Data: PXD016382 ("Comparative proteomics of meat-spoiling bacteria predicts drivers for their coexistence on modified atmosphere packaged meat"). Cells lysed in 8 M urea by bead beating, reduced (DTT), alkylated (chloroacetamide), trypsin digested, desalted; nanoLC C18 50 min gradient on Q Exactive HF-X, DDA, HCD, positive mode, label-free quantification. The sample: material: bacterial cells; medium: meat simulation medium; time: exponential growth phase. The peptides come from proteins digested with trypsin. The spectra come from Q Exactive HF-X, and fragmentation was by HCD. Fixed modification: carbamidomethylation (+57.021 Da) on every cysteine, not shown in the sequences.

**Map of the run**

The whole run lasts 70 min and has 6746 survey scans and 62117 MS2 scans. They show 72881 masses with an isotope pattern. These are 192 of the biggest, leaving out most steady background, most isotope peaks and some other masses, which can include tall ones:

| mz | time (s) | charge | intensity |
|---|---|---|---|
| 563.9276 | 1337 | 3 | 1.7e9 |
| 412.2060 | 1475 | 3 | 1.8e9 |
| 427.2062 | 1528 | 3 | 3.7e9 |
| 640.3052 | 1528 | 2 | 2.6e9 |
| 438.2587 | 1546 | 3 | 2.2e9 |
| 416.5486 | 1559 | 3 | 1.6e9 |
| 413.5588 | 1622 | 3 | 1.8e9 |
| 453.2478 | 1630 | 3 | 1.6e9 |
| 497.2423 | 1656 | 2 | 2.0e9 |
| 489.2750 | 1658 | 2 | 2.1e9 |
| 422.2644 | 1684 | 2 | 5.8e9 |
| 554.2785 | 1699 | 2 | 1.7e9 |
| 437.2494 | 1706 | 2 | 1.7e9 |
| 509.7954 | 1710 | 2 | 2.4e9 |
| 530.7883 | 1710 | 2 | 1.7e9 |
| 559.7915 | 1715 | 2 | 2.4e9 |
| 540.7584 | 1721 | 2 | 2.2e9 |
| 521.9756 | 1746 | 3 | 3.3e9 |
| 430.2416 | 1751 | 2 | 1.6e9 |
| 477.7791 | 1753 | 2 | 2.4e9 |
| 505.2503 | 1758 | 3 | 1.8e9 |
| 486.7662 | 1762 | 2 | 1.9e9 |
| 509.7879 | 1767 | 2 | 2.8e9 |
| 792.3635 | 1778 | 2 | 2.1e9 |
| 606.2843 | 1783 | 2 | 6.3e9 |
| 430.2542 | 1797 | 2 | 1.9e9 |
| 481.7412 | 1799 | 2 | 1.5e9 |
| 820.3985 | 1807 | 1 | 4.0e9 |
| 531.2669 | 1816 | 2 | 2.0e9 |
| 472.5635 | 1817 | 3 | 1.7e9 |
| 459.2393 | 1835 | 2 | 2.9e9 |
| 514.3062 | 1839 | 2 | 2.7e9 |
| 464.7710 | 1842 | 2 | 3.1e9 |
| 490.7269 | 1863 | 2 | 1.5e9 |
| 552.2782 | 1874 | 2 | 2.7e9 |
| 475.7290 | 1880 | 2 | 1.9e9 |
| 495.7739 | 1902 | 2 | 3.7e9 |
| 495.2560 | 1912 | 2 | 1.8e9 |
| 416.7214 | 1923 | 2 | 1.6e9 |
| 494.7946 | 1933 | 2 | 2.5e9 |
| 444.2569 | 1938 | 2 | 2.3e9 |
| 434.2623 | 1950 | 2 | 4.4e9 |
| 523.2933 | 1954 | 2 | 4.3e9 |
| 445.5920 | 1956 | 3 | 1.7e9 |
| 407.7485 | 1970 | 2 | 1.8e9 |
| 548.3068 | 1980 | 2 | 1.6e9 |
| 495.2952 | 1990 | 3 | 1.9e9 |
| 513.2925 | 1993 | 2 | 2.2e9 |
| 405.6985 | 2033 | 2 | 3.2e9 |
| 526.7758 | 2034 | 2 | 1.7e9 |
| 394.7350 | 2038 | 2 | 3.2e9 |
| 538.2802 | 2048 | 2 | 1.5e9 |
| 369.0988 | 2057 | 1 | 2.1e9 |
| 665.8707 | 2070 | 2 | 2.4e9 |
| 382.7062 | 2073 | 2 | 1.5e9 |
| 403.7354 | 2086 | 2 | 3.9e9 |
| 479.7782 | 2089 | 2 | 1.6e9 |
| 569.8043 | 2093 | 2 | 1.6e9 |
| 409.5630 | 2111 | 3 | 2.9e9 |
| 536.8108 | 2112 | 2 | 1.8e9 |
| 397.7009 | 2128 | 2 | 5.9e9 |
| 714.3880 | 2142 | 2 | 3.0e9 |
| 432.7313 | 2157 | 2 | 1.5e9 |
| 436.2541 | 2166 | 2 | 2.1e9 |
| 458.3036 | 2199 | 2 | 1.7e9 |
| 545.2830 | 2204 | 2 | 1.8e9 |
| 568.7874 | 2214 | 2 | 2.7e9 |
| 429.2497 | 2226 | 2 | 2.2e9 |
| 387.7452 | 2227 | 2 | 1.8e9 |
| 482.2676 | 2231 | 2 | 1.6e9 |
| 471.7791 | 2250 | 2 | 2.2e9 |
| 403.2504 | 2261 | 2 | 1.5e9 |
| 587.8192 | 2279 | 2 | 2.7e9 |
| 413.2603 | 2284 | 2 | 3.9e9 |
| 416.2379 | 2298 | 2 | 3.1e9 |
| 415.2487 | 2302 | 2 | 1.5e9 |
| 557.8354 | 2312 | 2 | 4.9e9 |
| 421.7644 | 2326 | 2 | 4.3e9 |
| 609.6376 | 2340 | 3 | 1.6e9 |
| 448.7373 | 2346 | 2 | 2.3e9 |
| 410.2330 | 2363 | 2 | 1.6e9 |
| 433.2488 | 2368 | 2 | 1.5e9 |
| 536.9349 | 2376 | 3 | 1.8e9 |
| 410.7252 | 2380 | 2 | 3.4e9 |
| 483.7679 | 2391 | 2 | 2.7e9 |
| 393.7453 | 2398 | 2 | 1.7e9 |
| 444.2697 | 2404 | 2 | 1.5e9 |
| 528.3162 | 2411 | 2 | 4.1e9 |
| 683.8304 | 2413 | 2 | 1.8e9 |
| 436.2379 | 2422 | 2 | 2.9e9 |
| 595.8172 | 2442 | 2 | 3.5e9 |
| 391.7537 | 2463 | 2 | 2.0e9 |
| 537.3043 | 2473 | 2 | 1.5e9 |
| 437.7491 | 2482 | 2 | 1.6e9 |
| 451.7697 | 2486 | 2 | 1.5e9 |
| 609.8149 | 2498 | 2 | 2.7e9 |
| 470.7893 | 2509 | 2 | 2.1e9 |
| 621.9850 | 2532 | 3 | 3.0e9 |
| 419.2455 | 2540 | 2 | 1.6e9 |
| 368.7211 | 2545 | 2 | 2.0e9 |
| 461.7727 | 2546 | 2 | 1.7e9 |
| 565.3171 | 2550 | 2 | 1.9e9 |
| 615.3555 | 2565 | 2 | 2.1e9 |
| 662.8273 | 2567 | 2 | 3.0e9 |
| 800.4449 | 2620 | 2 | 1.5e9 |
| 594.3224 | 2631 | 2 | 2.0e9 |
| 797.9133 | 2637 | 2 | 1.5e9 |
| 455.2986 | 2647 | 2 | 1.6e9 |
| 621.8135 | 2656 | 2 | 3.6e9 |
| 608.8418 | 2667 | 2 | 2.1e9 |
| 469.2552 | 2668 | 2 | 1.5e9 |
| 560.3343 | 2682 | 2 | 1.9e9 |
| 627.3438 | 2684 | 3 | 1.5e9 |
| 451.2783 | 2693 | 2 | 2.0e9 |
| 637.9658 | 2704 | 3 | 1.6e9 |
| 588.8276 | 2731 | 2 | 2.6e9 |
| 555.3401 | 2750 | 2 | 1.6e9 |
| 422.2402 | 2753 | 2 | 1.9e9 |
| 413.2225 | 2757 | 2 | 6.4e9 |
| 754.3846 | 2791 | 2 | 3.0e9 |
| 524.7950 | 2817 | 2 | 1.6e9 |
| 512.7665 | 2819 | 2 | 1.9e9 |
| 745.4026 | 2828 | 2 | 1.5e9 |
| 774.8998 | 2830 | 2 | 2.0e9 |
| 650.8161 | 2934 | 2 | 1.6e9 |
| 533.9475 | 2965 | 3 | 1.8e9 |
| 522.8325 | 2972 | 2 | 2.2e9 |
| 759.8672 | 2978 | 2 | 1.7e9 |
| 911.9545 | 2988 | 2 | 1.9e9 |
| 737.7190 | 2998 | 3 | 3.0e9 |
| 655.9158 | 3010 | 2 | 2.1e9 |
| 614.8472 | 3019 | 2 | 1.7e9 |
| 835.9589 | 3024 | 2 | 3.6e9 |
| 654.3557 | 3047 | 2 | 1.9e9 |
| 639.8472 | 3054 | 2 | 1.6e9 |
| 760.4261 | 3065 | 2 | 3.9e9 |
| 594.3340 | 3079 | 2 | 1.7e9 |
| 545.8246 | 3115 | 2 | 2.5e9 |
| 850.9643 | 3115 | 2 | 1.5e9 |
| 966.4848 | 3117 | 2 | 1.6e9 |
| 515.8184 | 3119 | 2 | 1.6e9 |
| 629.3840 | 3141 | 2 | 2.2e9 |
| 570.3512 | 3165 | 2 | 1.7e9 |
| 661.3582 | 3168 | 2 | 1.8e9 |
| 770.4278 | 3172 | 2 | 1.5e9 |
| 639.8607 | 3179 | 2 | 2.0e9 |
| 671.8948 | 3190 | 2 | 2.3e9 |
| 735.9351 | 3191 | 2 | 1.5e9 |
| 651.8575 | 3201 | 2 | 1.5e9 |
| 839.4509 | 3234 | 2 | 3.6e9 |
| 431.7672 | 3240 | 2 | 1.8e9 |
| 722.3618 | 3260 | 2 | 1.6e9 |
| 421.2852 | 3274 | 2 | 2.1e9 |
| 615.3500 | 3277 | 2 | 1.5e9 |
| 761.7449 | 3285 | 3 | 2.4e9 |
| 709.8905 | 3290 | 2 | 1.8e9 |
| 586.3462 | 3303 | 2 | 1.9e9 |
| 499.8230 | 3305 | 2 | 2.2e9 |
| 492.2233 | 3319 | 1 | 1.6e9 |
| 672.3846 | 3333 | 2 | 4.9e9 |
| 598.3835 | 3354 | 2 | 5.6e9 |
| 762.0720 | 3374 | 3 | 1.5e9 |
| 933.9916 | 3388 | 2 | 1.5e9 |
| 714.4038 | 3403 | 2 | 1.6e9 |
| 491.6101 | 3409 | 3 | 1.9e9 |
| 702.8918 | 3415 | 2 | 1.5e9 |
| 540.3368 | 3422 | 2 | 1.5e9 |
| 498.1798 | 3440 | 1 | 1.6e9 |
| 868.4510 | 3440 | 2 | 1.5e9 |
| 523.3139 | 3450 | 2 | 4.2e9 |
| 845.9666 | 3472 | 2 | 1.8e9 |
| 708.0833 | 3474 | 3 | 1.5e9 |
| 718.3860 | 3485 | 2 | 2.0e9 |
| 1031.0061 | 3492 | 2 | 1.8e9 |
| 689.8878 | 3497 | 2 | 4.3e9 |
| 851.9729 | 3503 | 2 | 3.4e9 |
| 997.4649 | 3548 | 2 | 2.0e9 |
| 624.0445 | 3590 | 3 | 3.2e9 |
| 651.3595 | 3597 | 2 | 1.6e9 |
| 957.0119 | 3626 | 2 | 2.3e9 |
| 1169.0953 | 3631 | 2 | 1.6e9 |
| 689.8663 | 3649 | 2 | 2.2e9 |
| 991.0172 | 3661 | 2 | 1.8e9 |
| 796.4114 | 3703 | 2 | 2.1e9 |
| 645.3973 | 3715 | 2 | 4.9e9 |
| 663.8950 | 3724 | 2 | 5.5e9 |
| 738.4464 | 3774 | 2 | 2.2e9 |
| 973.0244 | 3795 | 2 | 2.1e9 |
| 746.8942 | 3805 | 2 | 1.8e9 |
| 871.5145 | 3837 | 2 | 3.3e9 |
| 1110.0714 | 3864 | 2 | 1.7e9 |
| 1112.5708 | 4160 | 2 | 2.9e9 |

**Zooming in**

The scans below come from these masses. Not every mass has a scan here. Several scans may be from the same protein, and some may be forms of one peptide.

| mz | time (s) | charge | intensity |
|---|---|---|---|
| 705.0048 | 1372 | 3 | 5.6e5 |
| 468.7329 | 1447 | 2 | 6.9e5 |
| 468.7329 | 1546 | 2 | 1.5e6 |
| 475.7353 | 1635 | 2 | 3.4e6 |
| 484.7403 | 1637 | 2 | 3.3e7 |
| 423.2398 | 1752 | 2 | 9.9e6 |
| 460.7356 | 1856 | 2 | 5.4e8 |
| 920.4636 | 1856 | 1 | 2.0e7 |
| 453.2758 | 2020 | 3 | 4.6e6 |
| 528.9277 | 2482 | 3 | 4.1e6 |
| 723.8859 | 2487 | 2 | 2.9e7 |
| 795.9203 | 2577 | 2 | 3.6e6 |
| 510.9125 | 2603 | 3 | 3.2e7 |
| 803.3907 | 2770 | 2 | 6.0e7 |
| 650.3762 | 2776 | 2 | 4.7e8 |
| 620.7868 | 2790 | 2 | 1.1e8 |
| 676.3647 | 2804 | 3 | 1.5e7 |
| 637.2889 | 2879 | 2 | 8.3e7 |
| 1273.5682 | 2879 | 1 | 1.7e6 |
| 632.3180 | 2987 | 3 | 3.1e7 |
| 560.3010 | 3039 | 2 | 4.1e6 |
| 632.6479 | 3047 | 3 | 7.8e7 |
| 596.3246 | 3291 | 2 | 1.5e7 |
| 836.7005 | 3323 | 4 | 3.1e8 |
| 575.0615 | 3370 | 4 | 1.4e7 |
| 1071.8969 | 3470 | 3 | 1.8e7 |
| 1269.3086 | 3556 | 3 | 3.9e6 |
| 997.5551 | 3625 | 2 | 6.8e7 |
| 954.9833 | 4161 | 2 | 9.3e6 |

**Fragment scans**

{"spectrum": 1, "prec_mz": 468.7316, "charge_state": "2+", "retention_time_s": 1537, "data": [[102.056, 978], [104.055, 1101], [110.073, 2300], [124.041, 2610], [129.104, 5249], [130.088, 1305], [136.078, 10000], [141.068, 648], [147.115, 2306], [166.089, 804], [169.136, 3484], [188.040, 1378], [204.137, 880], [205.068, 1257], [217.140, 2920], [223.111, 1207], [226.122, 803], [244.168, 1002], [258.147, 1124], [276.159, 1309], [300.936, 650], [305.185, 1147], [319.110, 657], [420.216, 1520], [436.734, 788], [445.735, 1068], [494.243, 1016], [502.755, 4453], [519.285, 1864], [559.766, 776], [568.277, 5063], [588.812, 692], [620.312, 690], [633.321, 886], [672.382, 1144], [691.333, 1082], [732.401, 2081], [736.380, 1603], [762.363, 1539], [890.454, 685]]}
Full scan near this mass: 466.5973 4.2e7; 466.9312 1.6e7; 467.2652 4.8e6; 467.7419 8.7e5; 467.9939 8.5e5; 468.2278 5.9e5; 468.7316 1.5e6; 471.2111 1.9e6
Plausible peptides:
1) GM(+15.99)NVVDTGK (0.99)
Protein: ATP synthase subunit beta (atpD, A0A2R7ZYJ6)
Ions assigned: 147.115 y_1, 204.137 y_2, 305.185 y_3, 420.216 y_4, 519.285 y_5, 732.401 y_7, 205.068 b_2, 319.110 b_3, 129.104 y_1-H2O, 130.088 y_1-NH3, 141.068 b_2-CH4SO, 568.277 b_6-CH4SO, 436.734 precursor-CH4SO 2+, 104.055 imm(M)

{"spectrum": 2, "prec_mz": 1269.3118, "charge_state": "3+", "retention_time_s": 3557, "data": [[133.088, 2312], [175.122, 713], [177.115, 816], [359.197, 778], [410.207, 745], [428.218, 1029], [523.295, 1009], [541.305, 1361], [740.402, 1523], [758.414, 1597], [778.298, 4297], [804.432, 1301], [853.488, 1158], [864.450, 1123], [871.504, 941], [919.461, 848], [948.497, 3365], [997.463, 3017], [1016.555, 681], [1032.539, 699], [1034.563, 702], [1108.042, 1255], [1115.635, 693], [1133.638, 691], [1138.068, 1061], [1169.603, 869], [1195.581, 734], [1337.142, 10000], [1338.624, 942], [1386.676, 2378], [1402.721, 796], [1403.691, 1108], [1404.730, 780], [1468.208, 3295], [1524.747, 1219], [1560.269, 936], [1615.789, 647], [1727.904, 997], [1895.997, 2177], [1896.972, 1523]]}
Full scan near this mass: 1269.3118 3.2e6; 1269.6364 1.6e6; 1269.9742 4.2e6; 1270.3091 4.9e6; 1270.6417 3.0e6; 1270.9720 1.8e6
Plausible peptides:
1) GSITSIQAIYVPADDYTDPAPATAFAHLDATTNLER (0.90)
Protein: ATP synthase subunit beta (atpD, A0A2R7ZYJ6)
Ions assigned: 175.122 y_1, 804.432 y_7, 919.461 y_8, 1032.539 y_9, 1169.603 y_10, 1727.904 y_16, 864.450 y_16 2+, 1895.997 y_18, 948.497 y_18 2+, 1138.068 y_21 2+, 1195.581 y_22 2+, 1337.142 y_25 2+, 1386.676 y_26 2+, 1468.208 y_27 2+, 1524.747 y_28 2+, 1560.269 y_29 2+, 359.197 b_4, 758.414 b_8, 871.504 b_9, 1034.563 b_10, 1133.638 b_11, 1615.789 y_30-NH3 2+, 428.218 b_5-H2O, 541.305 b_6-H2O, 740.402 b_8-H2O, 853.488 b_9-H2O, 1016.555 b_10-H2O

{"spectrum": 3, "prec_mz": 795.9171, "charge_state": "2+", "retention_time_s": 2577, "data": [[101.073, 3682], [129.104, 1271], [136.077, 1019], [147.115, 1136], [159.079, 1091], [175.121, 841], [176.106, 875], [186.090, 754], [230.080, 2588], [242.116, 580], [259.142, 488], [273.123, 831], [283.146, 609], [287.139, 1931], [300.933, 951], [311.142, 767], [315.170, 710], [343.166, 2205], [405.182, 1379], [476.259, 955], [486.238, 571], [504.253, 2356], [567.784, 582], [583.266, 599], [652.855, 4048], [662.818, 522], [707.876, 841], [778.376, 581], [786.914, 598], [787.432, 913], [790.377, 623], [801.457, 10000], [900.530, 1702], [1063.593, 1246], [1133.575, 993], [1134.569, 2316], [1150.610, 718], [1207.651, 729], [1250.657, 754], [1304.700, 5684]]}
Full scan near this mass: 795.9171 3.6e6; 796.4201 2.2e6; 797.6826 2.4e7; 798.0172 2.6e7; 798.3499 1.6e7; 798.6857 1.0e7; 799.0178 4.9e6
Plausible peptides:
1) TGQPGSYVPVSETIR (0.99)
Protein: ATP synthase subunit beta (atpD, A0A2R7ZYJ6)
Ions assigned: 175.121 y_1, 801.457 y_7, 900.530 y_8, 1063.593 y_9, 1207.651 y_11, 1304.700 y_12, 652.855 y_12 2+, 159.079 b_2, 287.139 b_3, 790.377 b_8, 707.876 y_13-H2O 2+, 259.142 a_3, 786.914 precursor-H2O 2+, 186.090 internal GQ, 242.116 internal PGS, 283.146 internal GQP, 405.182 internal PGSY, 504.253 internal PGSYV, 101.073 imm(Q), 136.077 imm(Y)

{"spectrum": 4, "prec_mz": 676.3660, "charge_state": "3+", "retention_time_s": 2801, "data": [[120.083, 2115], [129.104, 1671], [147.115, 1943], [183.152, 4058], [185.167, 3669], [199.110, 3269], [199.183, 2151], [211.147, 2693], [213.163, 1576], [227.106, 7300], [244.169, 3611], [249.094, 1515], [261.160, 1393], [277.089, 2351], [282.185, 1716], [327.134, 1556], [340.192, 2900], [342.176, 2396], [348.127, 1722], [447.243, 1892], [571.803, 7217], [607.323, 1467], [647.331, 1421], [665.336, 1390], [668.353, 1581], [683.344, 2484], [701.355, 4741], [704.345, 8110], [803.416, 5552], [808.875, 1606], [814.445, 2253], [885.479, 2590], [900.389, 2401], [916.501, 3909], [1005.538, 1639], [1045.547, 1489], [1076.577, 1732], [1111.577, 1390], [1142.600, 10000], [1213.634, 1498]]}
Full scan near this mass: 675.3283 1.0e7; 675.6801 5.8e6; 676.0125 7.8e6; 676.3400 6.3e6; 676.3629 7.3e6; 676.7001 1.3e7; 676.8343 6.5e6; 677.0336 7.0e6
Plausible peptides:
1) PLASSSSALAPEIVGAEHYK (0.99)
Protein: ATP synthase subunit beta (atpD, A0A2R7ZYJ6)
Ions assigned: 147.115 y_1, 447.243 y_3, 704.345 y_6, 803.416 y_7, 916.501 y_8, 1045.547 y_9, 1142.600 y_10, 571.803 y_10 2+, 1213.634 y_11, 607.323 y_11 2+, 211.147 b_2, 282.185 b_3, 701.355 b_8, 814.445 b_9, 885.479 b_10, 1111.577 b_12, 129.104 y_1-H2O, 683.344 b_8-H2O, 183.152 a_2, 185.167 internal IV-CO, 199.110 internal PE-CO, 213.163 internal IV, 227.106 internal PE, 340.192 internal PEI

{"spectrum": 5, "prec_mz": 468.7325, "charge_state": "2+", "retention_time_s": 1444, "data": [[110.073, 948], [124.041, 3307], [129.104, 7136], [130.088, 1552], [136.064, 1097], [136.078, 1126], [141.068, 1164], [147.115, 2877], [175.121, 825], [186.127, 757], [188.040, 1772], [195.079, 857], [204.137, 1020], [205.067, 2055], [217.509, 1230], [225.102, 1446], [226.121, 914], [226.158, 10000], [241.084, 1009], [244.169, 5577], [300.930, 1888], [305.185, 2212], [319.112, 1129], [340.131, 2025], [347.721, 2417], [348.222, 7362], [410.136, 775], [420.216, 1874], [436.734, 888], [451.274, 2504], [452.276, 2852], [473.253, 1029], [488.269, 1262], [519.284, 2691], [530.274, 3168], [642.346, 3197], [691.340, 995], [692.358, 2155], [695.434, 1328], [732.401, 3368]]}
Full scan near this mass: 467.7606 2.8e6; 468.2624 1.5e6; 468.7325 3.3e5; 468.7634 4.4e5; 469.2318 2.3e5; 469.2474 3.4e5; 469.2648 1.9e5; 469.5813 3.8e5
Same precursor as scan 1, but 2 min earlier. Recurring here: that scan's b_2, b_3, y_1, y_2, y_3, y_4, y_5 and y_7.
Plausible peptides:
1) GM(+15.99)NVVDTGK (0.99)
Protein: ATP synthase subunit beta (atpD, A0A2R7ZYJ6)
Ions assigned: 147.115 y_1, 204.137 y_2, 305.185 y_3, 420.216 y_4, 519.284 y_5, 732.401 y_7, 205.067 b_2, 319.112 b_3, 129.104 y_1-H2O, 130.088 y_1-NH3, 186.127 y_2-H2O, 141.068 b_2-CH4SO, 436.734 precursor-CH4SO 2+
Probable second peptide in the scan: RPYAPGPHGPNSR [z=3] - 175.121 y_1, 473.253 y_4, 488.269 b_4, 530.274 y_5, 642.346 b_6

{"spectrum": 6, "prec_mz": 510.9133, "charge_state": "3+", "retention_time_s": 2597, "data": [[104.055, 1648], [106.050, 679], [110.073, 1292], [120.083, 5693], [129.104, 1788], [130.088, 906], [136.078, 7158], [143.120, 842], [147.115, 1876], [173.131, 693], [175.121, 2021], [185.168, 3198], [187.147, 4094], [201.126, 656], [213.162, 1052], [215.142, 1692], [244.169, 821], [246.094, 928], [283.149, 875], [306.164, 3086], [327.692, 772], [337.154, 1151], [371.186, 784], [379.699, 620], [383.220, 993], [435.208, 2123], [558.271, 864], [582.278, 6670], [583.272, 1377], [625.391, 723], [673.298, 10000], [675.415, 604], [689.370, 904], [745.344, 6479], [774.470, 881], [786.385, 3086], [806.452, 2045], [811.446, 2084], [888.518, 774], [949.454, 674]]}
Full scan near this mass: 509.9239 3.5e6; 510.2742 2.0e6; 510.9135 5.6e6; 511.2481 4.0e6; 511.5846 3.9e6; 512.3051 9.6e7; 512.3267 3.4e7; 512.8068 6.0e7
Plausible peptides:
1) TREGNDLYFEMR (0.99)
Protein: ATP synthase subunit beta (atpD, A0A2R7ZYJ6)
Ions assigned: 175.121 y_1, 306.164 y_2, 435.208 y_3, 582.278 y_4, 745.344 y_5, 558.271 b_5, 673.298 b_6, 337.154 b_6 2+, 786.385 b_7, 949.454 b_8, 104.055 imm(M), 120.083 imm(F), 136.078 imm(Y)

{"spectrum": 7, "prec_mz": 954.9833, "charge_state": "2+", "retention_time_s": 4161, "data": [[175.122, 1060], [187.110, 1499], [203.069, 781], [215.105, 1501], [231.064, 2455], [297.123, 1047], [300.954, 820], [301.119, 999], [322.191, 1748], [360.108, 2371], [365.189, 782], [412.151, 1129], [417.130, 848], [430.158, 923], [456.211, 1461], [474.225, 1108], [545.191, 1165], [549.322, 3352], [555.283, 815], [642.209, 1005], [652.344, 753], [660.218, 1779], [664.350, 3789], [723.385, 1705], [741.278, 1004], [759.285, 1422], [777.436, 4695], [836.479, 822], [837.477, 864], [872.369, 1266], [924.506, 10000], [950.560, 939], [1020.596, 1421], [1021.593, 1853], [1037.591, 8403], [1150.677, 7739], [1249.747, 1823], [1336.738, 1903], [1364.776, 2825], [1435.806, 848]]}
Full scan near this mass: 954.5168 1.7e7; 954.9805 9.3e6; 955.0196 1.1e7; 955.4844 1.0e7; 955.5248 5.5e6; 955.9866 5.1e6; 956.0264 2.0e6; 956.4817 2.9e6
Plausible peptides:
1) DDEGQDVLLFIDNIFR (0.99)
Protein: ATP synthase subunit beta (atpD, A0A2R7ZYJ6)
Ions assigned: 175.122 y_1, 322.191 y_2, 549.322 y_4, 664.350 y_5, 777.436 y_6, 924.506 y_7, 1037.591 y_8, 1150.677 y_9, 1249.747 y_10, 1364.776 y_11, 231.064 b_2, 360.108 b_3, 417.130 b_4, 545.191 b_5, 660.218 b_6, 759.285 b_7, 872.369 b_8, 642.209 b_6-H2O, 741.278 b_7-H2O, 203.069 a_2, 187.110 internal DV-CO, 215.105 internal DV, 301.119 internal GQD

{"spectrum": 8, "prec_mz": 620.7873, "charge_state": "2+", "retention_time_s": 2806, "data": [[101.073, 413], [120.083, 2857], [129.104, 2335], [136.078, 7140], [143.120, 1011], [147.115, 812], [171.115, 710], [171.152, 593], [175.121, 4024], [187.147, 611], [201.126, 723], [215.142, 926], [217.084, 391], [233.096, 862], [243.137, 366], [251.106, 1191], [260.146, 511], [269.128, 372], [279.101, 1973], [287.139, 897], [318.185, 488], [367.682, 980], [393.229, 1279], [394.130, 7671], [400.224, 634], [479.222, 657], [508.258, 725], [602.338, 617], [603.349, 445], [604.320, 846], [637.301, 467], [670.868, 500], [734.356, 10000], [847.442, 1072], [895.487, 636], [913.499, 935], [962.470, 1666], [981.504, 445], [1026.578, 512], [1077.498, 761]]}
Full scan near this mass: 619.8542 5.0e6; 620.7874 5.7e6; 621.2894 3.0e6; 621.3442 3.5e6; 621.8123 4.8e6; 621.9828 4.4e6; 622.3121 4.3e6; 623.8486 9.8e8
Plausible peptides:
1) YDDLPEDAFR (0.99)
Protein: ATP synthase subunit beta (atpD, A0A2R7ZYJ6)
Ions assigned: 175.121 y_1, 393.229 y_3, 508.258 y_4, 637.301 y_5, 734.356 y_6, 367.682 y_6 2+, 847.442 y_7, 962.470 y_8, 1077.498 y_9, 279.101 b_2, 394.130 b_3, 251.106 a_2, 120.083 imm(F), 136.078 imm(Y)

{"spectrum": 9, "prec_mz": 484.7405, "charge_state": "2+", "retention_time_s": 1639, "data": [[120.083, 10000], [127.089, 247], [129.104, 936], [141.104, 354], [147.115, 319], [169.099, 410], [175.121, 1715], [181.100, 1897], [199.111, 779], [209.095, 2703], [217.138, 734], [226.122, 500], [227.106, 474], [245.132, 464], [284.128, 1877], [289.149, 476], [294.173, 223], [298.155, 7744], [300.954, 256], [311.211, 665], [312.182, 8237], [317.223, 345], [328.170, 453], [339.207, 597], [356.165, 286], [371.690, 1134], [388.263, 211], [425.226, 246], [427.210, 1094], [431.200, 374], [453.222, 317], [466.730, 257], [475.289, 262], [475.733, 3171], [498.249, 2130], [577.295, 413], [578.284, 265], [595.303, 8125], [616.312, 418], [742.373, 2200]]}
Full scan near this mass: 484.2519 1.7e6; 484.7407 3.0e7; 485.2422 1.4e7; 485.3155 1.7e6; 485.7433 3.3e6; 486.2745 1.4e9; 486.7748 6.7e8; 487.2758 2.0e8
Plausible peptides:
1) EPFPADHR (0.99)
Protein: ATP synthase subunit beta (atpD, A0A2R7ZYJ6)
Ions assigned: 175.121 y_1, 312.182 y_2, 427.210 y_3, 498.249 y_4, 595.303 y_5, 298.155 y_5 2+, 742.373 y_6, 371.690 y_6 2+, 227.106 b_2, 294.173 y_2-H2O, 577.295 y_5-H2O, 289.149 y_5-H2O 2+, 209.095 b_2-H2O, 356.165 b_3-H2O, 453.222 b_4-H2O, 199.111 a_2, 475.733 precursor-H2O 2+, 141.104 internal PA-CO, 169.099 internal PA, 217.138 internal PF-CO, 245.132 internal PF, 284.128 internal PAD, 431.200 internal FPAD, 120.083 imm(F)

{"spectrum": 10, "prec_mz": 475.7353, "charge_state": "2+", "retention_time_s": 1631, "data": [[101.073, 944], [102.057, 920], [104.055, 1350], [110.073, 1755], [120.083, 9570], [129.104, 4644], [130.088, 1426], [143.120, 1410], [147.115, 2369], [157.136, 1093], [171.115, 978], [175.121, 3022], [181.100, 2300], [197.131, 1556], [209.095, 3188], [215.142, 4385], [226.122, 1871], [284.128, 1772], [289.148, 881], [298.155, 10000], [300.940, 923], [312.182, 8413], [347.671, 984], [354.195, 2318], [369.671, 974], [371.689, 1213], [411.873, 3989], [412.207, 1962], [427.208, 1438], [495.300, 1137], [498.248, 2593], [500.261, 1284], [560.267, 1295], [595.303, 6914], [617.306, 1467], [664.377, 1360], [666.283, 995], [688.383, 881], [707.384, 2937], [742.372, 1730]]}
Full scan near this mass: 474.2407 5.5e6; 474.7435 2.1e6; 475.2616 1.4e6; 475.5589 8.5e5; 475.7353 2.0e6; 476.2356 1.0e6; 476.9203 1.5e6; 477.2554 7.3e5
Compared with scan 9, the neutral mass is about 18.01 Da lighter. Shared peaks include scan 9's y_1, y_2, y_3, y_4, y_5, y_5 2+, y_6 and y_6 2+. Shifted by that mass: scan 9's b_2 to 209.095.
Plausible peptides:
1) (-18.01)-EPFPADHR (0.75)
Protein: ATP synthase subunit beta (atpD, A0A2R7ZYJ6), if the peptide is right
Ions assigned: 175.121 y_1, 312.182 y_2, 427.208 y_3, 498.248 y_4, 595.303 y_5, 298.155 y_5 2+, 742.372 y_6, 371.689 y_6 2+, 209.095 b_2, 289.148 y_5-H2O 2+, 181.100 a_2, 284.128 internal PAD, 102.057 imm(E), 110.073 imm(H), 120.083 imm(F)

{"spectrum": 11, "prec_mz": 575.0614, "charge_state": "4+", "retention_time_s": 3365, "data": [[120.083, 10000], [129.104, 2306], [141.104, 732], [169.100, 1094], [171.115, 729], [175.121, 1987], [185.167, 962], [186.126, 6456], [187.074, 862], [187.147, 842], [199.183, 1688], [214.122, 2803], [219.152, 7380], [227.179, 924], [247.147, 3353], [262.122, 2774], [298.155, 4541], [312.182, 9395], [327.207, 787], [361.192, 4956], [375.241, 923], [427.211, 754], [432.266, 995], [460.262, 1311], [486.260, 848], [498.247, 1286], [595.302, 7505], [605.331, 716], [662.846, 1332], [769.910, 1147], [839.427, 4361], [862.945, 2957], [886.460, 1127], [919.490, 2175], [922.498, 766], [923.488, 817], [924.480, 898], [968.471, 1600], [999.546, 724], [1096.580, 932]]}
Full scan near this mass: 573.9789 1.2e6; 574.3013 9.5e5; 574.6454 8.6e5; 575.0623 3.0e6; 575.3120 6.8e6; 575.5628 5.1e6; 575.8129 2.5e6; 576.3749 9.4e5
Compared with scan 9, this peptide measures about 1328.75 Da heavier. Recurring here: scan 9's y_1, y_2, y_3, y_4, y_5 and y_5 2+.
Plausible peptides:
1) VFNVLGETIDLKEPFPADHR (0.99)
Protein: ATP synthase subunit beta (atpD, A0A2R7ZYJ6)
Ions assigned: 175.121 y_1, 312.182 y_2, 427.211 y_3, 498.247 y_4, 595.302 y_5, 298.155 y_5 2+, 839.427 y_7, 968.471 y_8, 605.331 y_10 2+, 662.846 y_11 2+, 769.910 y_13 2+, 862.945 y_15 2+, 919.490 y_16 2+, 247.147 b_2, 361.192 b_3, 460.262 b_4, 219.152 a_2, 432.266 a_4, 141.104 internal PA-CO, 169.100 internal PA, 171.115 internal LG, 186.126 internal NV-CO, 187.074 internal GE, 214.122 internal NV, 262.122 internal FN, 327.207 internal NVL, 486.260 internal DLKE, 120.083 imm(F)

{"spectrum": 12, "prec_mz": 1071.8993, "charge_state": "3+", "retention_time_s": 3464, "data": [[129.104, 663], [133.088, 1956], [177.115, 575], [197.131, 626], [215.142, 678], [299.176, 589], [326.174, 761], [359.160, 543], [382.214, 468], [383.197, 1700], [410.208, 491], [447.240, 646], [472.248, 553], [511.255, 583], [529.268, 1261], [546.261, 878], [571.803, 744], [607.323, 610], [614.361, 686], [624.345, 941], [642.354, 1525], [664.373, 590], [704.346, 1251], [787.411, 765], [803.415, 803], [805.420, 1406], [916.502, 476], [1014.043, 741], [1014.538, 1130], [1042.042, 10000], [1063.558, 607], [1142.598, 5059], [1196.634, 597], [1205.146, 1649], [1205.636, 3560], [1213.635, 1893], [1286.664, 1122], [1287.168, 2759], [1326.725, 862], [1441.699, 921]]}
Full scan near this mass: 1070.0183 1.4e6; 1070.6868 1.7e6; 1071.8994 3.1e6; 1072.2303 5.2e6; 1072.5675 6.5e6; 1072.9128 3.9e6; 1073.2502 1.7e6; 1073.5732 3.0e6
Compared with scan 4, this peptide measures about 1186.60 Da heavier. Recurring here: that scan's y_3, y_6, y_7, y_8, y_10, y_10 2+, y_11 and y_11 2+.
Plausible peptides:
1) LTEQGIYPAVDPLASSSSALAPEIVGAEHYK (0.90)
Protein: ATP synthase subunit beta (atpD, A0A2R7ZYJ6)
Ions assigned: 447.240 y_3, 704.346 y_6, 803.415 y_7, 916.502 y_8, 1142.598 y_10, 571.803 y_10 2+, 1213.635 y_11, 607.323 y_11 2+, 1326.725 y_12, 1014.043 y_20 2+, 1286.664 y_25 2+, 215.142 b_2, 472.248 b_4, 529.268 b_5, 642.354 b_6, 805.420 b_7, 129.104 y_1-H2O, 197.131 b_2-H2O, 326.174 b_3-H2O, 511.255 b_5-H2O, 624.345 b_6-H2O, 787.411 b_7-H2O, 614.361 a_6, 299.176 internal QGI, 359.160 internal TEQ, 383.197 internal PAVD, 1014.538 y_20 2+ M+1, 1287.168 y_25 2+ M+1

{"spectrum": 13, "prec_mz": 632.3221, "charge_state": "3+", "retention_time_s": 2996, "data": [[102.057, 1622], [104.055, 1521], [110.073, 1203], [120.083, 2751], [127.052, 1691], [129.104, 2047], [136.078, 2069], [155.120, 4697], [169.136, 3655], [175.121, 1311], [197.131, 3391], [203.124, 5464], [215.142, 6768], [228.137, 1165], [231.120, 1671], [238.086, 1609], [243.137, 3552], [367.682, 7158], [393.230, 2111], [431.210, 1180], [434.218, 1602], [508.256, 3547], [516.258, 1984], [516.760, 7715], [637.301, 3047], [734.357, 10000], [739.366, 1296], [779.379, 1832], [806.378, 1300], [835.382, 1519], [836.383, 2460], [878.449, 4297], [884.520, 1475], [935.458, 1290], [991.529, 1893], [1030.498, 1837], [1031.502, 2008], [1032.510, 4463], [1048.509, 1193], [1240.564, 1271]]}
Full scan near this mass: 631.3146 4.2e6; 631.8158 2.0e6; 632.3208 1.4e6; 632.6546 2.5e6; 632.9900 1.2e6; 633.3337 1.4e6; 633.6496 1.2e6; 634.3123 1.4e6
Relative to scan 8, the neutral mass is about 654.38 Da heavier. Shared peaks include that scan's y_1, y_3, y_4, y_5, y_6 and y_6 2+. Moved by the same mass: that scan's b_3 to 1048.509 (b_9 here).
Plausible peptides:
1) EILNGKYDDLPEDAFR (0.99)
Protein: ATP synthase subunit beta (atpD, A0A2R7ZYJ6)
Ions assigned: 175.121 y_1, 393.230 y_3, 508.256 y_4, 637.301 y_5, 734.357 y_6, 367.682 y_6 2+, 1240.564 y_10, 243.137 b_2, 1048.509 b_9, 1030.498 b_9-H2O, 102.057 a_1, 215.142 a_2, 228.137 internal LN, 120.083 imm(F), 136.078 imm(Y), 1031.502 b_9-H2O M+1

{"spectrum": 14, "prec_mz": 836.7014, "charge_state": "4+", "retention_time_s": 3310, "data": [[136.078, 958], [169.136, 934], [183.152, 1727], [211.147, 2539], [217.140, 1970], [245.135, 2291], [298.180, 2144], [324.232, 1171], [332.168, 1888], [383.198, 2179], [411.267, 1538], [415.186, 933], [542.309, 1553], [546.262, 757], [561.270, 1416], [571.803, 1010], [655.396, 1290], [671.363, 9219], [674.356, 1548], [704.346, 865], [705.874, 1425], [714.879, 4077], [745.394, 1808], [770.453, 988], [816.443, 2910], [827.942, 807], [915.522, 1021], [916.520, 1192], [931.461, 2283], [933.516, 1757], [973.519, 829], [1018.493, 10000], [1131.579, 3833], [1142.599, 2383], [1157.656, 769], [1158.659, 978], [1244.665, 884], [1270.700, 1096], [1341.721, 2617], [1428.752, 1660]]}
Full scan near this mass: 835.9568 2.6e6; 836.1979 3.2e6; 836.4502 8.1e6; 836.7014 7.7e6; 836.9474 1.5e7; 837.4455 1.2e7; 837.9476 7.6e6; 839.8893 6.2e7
Plausible peptides: unknown

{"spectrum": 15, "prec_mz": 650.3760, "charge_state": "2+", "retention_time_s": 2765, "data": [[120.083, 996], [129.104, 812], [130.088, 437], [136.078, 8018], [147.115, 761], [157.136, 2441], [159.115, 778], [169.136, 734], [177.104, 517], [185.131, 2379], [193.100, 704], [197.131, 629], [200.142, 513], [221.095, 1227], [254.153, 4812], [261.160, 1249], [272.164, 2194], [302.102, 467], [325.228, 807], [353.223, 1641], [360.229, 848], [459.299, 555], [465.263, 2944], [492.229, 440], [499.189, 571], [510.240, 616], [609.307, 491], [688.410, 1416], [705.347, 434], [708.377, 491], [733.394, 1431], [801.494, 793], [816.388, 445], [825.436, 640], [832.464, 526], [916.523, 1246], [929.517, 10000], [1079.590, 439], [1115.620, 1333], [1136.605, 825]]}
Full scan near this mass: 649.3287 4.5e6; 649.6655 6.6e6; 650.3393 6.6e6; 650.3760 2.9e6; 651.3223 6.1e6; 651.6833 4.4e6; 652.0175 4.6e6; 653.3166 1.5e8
Plausible peptides:
1) AISVPVGTETLGR (0.90)
Protein: ATP synthase subunit beta (atpD, A0A2R7ZYJ6)
Ions assigned: 733.394 y_7, 832.464 y_8, 929.517 y_9, 465.263 y_9 2+, 1115.620 y_11, 185.131 b_2, 272.164 b_3, 254.153 b_3-H2O, 353.223 b_4-H2O, 157.136 a_2, 169.136 internal VP-CO, 197.131 internal VP

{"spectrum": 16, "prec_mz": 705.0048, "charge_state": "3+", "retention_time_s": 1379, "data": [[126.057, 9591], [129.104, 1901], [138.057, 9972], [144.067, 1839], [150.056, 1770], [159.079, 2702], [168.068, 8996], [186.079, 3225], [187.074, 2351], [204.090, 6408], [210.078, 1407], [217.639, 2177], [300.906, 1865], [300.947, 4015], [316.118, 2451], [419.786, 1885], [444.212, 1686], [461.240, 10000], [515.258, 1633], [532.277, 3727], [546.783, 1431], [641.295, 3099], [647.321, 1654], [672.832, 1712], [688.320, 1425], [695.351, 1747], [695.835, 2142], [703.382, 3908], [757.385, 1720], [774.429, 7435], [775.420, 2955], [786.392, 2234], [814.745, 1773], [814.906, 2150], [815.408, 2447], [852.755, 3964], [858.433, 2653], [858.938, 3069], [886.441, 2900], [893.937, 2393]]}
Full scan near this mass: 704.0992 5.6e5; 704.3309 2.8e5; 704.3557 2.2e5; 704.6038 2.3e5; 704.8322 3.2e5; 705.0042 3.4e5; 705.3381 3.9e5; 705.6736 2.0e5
Plausible peptides: no confident match

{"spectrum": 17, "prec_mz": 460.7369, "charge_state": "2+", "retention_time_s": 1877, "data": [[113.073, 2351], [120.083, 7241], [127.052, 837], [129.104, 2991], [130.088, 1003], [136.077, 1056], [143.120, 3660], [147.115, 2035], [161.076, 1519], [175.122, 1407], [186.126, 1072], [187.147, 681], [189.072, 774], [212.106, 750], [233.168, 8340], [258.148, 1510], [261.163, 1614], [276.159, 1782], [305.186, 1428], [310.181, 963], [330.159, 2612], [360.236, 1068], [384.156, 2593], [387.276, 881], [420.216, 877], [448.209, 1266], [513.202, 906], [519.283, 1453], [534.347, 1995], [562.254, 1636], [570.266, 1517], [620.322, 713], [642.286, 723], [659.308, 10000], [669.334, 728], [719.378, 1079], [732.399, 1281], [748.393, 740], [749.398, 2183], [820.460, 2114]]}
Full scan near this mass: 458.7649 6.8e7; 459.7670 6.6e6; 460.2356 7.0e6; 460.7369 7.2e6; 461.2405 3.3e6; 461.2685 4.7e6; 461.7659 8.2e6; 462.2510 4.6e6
Against scan 1, this peptide measures about 15.99 Da lighter. Shared peaks include scan 1's y_1, y_3, y_4, y_5 and y_7. Shifted by that mass: scan 1's b_2 to 189.072.
Plausible peptides:
1) GMNVVDTGK (0.90)
2) IFPNGDEK via the M+1 peak (0.05)
Different peptides fit this precursor.
Protein: ATP synthase subunit beta (atpD, A0A2R7ZYJ6)
Ions assigned (first sequence): 147.115 y_1, 305.186 y_3, 420.216 y_4, 519.283 y_5, 732.399 y_7, 189.072 b_2, 129.104 y_1-H2O, 130.088 y_1-NH3, 186.126 y_2-H2O, 161.076 a_2

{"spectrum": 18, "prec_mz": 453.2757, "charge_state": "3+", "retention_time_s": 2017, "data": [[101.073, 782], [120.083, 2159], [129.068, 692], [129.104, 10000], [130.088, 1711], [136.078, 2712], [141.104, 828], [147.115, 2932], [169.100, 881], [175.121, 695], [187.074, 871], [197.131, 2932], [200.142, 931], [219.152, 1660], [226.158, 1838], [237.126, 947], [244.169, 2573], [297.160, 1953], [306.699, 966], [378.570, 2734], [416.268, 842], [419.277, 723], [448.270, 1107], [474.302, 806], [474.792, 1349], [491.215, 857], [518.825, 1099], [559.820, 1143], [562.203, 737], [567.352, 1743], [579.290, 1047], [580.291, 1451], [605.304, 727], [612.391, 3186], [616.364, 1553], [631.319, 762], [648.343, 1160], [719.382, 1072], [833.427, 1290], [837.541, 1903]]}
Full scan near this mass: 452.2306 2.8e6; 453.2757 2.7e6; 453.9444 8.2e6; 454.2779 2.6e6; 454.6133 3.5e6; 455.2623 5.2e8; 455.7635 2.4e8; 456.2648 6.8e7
Plausible peptides: no reliable match

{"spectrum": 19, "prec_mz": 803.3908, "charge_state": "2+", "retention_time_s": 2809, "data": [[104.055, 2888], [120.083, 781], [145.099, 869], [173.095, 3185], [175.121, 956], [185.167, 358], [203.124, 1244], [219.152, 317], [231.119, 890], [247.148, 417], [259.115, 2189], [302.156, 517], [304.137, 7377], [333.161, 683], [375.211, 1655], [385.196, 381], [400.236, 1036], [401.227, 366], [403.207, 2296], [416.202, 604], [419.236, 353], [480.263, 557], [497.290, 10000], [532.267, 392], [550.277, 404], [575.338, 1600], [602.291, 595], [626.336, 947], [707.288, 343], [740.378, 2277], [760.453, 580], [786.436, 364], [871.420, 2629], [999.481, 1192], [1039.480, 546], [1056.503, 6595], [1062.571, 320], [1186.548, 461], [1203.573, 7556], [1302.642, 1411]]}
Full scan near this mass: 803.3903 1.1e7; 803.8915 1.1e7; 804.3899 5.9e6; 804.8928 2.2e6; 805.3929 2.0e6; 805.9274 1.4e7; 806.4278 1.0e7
Plausible peptides:
1) TAMVFGQMNEPPGAR (0.99)
Protein: ATP synthase subunit beta (atpD, A0A2R7ZYJ6)
Ions assigned: 175.121 y_1, 400.236 y_4, 497.290 y_5, 626.336 y_6, 740.378 y_7, 871.420 y_8, 999.481 y_9, 1056.503 y_10, 1203.573 y_11, 602.291 y_11 2+, 1302.642 y_12, 173.095 b_2, 304.137 b_3, 403.207 b_4, 550.277 b_5, 480.263 y_5-NH3, 1039.480 y_10-NH3, 1186.548 y_11-NH3, 385.196 b_4-H2O, 532.267 b_5-H2O, 145.099 a_2, 375.211 a_4, 203.124 internal MV-CO, 219.152 internal VF-CO, 231.119 internal MV, 247.148 internal VF, 302.156 internal AMV, 333.161 internal FGQ, 104.055 imm(M), 120.083 imm(F)

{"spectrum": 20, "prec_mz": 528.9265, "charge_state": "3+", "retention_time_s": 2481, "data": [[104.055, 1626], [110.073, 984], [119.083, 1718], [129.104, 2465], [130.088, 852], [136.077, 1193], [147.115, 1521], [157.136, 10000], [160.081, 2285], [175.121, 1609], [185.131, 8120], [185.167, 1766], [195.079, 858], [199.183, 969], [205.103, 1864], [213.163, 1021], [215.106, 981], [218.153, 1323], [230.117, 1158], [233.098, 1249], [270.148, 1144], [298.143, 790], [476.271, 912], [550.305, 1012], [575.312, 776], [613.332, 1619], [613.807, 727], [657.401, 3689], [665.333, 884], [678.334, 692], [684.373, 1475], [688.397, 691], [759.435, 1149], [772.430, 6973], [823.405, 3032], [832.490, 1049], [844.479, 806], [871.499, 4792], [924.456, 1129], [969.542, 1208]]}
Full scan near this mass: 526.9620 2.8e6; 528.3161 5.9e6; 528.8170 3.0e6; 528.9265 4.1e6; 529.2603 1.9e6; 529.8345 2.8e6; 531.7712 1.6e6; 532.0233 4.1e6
Plausible peptides:
1) TQEDAENLAHAMVR (0.90)
Protein: Pyrimidine-nucleoside phosphorylase (deoA, A0A2R8A4U9)
Ions assigned: 175.121 y_1, 476.271 y_4, 613.332 y_5, 684.373 y_6, 613.807 y_11 2+, 678.334 y_12 2+, 230.117 b_2, 104.055 imm(M), 110.073 imm(H)

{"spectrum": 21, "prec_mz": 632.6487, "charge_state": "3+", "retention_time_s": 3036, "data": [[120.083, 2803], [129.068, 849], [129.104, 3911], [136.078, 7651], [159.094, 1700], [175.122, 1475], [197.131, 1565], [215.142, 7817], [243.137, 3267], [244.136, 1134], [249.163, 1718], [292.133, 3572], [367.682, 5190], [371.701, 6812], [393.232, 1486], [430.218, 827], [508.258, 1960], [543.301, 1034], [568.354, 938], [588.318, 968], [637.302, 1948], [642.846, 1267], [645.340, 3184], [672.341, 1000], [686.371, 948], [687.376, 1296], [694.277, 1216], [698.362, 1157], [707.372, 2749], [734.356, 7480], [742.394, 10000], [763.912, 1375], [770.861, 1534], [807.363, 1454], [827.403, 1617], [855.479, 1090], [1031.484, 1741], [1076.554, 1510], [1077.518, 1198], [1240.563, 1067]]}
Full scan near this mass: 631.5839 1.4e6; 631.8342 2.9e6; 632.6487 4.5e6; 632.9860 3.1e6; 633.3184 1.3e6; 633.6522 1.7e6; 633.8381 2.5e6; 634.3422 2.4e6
Compared with scan 13, the neutral mass is about 0.98 Da heavier. The peaks in common include scan 13's b_2, y_1, y_3, y_4, y_5, y_6, y_6 2+ and y_10.
Plausible peptides:
1) EILN(+0.98)GKYDDLPEDAFR (0.95)
Protein: ATP synthase subunit beta (atpD, A0A2R7ZYJ6)
Ions assigned: 175.122 y_1, 393.232 y_3, 508.258 y_4, 637.302 y_5, 734.356 y_6, 367.682 y_6 2+, 1240.563 y_10, 770.861 y_13 2+, 827.403 y_14 2+, 243.137 b_2, 1031.484 b_9-H2O, 215.142 a_2, 120.083 imm(F), 136.078 imm(Y)

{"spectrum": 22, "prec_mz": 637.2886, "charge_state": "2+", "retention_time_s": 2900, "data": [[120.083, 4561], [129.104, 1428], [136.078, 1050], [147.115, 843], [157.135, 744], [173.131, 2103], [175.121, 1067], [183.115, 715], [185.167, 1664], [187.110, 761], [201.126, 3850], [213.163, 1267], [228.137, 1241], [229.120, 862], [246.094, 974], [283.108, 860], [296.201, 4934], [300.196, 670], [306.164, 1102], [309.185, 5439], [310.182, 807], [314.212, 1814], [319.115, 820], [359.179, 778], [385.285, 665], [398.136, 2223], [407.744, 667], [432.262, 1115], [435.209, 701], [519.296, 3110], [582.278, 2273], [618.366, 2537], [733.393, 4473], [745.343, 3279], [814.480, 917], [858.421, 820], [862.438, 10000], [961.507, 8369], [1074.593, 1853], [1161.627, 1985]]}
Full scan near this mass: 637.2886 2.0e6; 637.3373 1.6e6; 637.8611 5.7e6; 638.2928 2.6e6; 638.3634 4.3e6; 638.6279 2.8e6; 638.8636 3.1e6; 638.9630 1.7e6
Relative to scan 6, the neutral mass is about 257.16 Da lighter. The peaks in common include scan 6's y_1, y_2, y_3, y_4 and y_5.
Plausible peptides:
1) EGNDLYFEMR (0.99)
Protein: ATP synthase subunit beta (atpD, A0A2R7ZYJ6)
Ions assigned: 175.121 y_1, 306.164 y_2, 435.209 y_3, 582.278 y_4, 745.343 y_5, 858.421 y_6, 283.108 b_3-H2O, 398.136 b_4-H2O, 120.083 imm(F), 136.078 imm(Y)
Probable second peptide in the scan: ISIVEDVSGVTR [z=2] - 201.126 b_2, 314.212 b_3, 432.262 y_4, 519.296 y_5, 618.366 y_6, 733.393 y_7, 862.438 y_8, 961.507 y_9, 1074.593 y_10, 1161.627 y_11

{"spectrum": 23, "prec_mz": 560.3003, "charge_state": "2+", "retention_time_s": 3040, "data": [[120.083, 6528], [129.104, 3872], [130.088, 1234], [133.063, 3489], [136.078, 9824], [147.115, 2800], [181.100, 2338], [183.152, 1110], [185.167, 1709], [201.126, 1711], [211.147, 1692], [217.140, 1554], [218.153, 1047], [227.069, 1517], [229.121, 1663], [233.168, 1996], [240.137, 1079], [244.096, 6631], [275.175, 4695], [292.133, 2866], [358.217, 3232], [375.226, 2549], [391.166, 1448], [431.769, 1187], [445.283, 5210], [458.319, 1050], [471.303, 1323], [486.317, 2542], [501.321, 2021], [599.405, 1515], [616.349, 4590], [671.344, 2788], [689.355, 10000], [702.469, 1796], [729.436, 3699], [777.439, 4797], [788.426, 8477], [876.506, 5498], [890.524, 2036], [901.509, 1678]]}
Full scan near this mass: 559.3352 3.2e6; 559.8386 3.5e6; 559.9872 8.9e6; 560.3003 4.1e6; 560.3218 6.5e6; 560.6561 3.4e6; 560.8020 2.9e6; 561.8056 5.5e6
Plausible peptides:
1) DQFIDLVNR (0.99)
Protein: Pyrimidine-nucleoside phosphorylase (deoA, A0A2R8A4U9)
Ions assigned: 501.321 y_4, 616.349 y_5, 729.436 y_6, 876.506 y_7, 244.096 b_2, 391.166 b_3, 227.069 b_2-NH3, 120.083 imm(F)

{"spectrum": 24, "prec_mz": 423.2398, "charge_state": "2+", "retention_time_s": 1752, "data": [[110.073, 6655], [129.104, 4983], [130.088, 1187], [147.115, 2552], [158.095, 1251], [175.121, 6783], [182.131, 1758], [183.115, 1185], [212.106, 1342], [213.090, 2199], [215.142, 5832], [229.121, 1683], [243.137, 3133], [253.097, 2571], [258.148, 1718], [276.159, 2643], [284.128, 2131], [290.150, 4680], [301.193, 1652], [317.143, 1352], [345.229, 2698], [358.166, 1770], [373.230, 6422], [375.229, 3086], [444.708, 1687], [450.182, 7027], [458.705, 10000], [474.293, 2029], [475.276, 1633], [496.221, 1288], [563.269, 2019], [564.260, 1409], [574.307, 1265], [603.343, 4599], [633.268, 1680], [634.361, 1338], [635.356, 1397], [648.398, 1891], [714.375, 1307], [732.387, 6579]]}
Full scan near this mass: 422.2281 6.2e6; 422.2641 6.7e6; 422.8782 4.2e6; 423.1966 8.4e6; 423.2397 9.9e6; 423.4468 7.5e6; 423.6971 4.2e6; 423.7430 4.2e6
Plausible peptides:
1) IEEVVEK (0.99)
Protein: ATP synthase subunit beta (atpD, A0A2R7ZYJ6)
Ions assigned: 147.115 y_1, 276.159 y_2, 375.229 y_3, 603.343 y_5, 732.387 y_6, 243.137 b_2, 129.104 y_1-H2O, 130.088 y_1-NH3, 258.148 y_2-H2O, 714.375 y_6-H2O, 215.142 a_2, 358.166 internal EEV

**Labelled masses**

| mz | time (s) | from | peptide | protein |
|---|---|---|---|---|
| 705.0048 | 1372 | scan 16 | not assigned | - |
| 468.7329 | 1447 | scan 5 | GM(+15.99)NVVDTGK | atpD |
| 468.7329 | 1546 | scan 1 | GM(+15.99)NVVDTGK | atpD |
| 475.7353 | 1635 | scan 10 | (-18.01)-EPFPADHR (uncertain) | atpD, if the peptide is right |
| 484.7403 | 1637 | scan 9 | EPFPADHR | atpD |
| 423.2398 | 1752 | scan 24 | IEEVVEK | atpD |
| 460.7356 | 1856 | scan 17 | GMNVVDTGK | atpD |
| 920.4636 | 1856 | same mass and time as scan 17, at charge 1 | GMNVVDTGK | atpD |
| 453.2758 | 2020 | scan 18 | not assigned | - |
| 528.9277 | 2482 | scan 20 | TQEDAENLAHAMVR | deoA |
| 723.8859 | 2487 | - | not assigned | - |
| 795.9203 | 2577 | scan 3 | TGQPGSYVPVSETIR | atpD |
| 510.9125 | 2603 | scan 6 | TREGNDLYFEMR | atpD |
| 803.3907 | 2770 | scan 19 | TAMVFGQMNEPPGAR | atpD |
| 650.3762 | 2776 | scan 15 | AISVPVGTETLGR | atpD |
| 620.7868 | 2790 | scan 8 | YDDLPEDAFR | atpD |
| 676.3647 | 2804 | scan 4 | PLASSSSALAPEIVGAEHYK | atpD |
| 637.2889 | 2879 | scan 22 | EGNDLYFEMR | atpD |
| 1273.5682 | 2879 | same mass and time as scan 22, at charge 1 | EGNDLYFEMR | atpD |
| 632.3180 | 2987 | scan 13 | EILNGKYDDLPEDAFR | atpD |
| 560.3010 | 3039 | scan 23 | DQFIDLVNR | deoA |
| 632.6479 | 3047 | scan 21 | EILN(+0.98)GKYDDLPEDAFR | atpD |
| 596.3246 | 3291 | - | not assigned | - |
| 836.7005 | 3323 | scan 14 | not assigned | - |
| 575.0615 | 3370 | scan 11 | VFNVLGETIDLKEPFPADHR | atpD |
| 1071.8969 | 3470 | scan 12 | LTEQGIYPAVDPLASSSSALAPEIVGAEHYK | atpD |
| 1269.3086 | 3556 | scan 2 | GSITSIQAIYVPADDYTDPAPATAFAHLDATTNLER | atpD |
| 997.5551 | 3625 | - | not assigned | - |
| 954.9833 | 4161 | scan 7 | DDEGQDVLLFIDNIFR | atpD |

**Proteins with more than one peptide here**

- Scans 1, 2, 3, 4, 5, 6, 7, 8, 9, 11, 12, 13, 15, 17, 19, 21, 22 and 24: 15 peptides of ATP synthase subunit beta (atpD, A0A2R7ZYJ6). These scans cover residues 77-118, 196-207, 215-229, 245-260, 302-337, 339-369, 425-439, 443-458 and 463-469 of its 475 residues. Scan 10 may belong here too.
- Scans 20 and 23: 2 peptides of Pyrimidine-nucleoside phosphorylase (deoA, A0A2R8A4U9). These scans cover residues 137-145 and 210-223 of its 433 residues.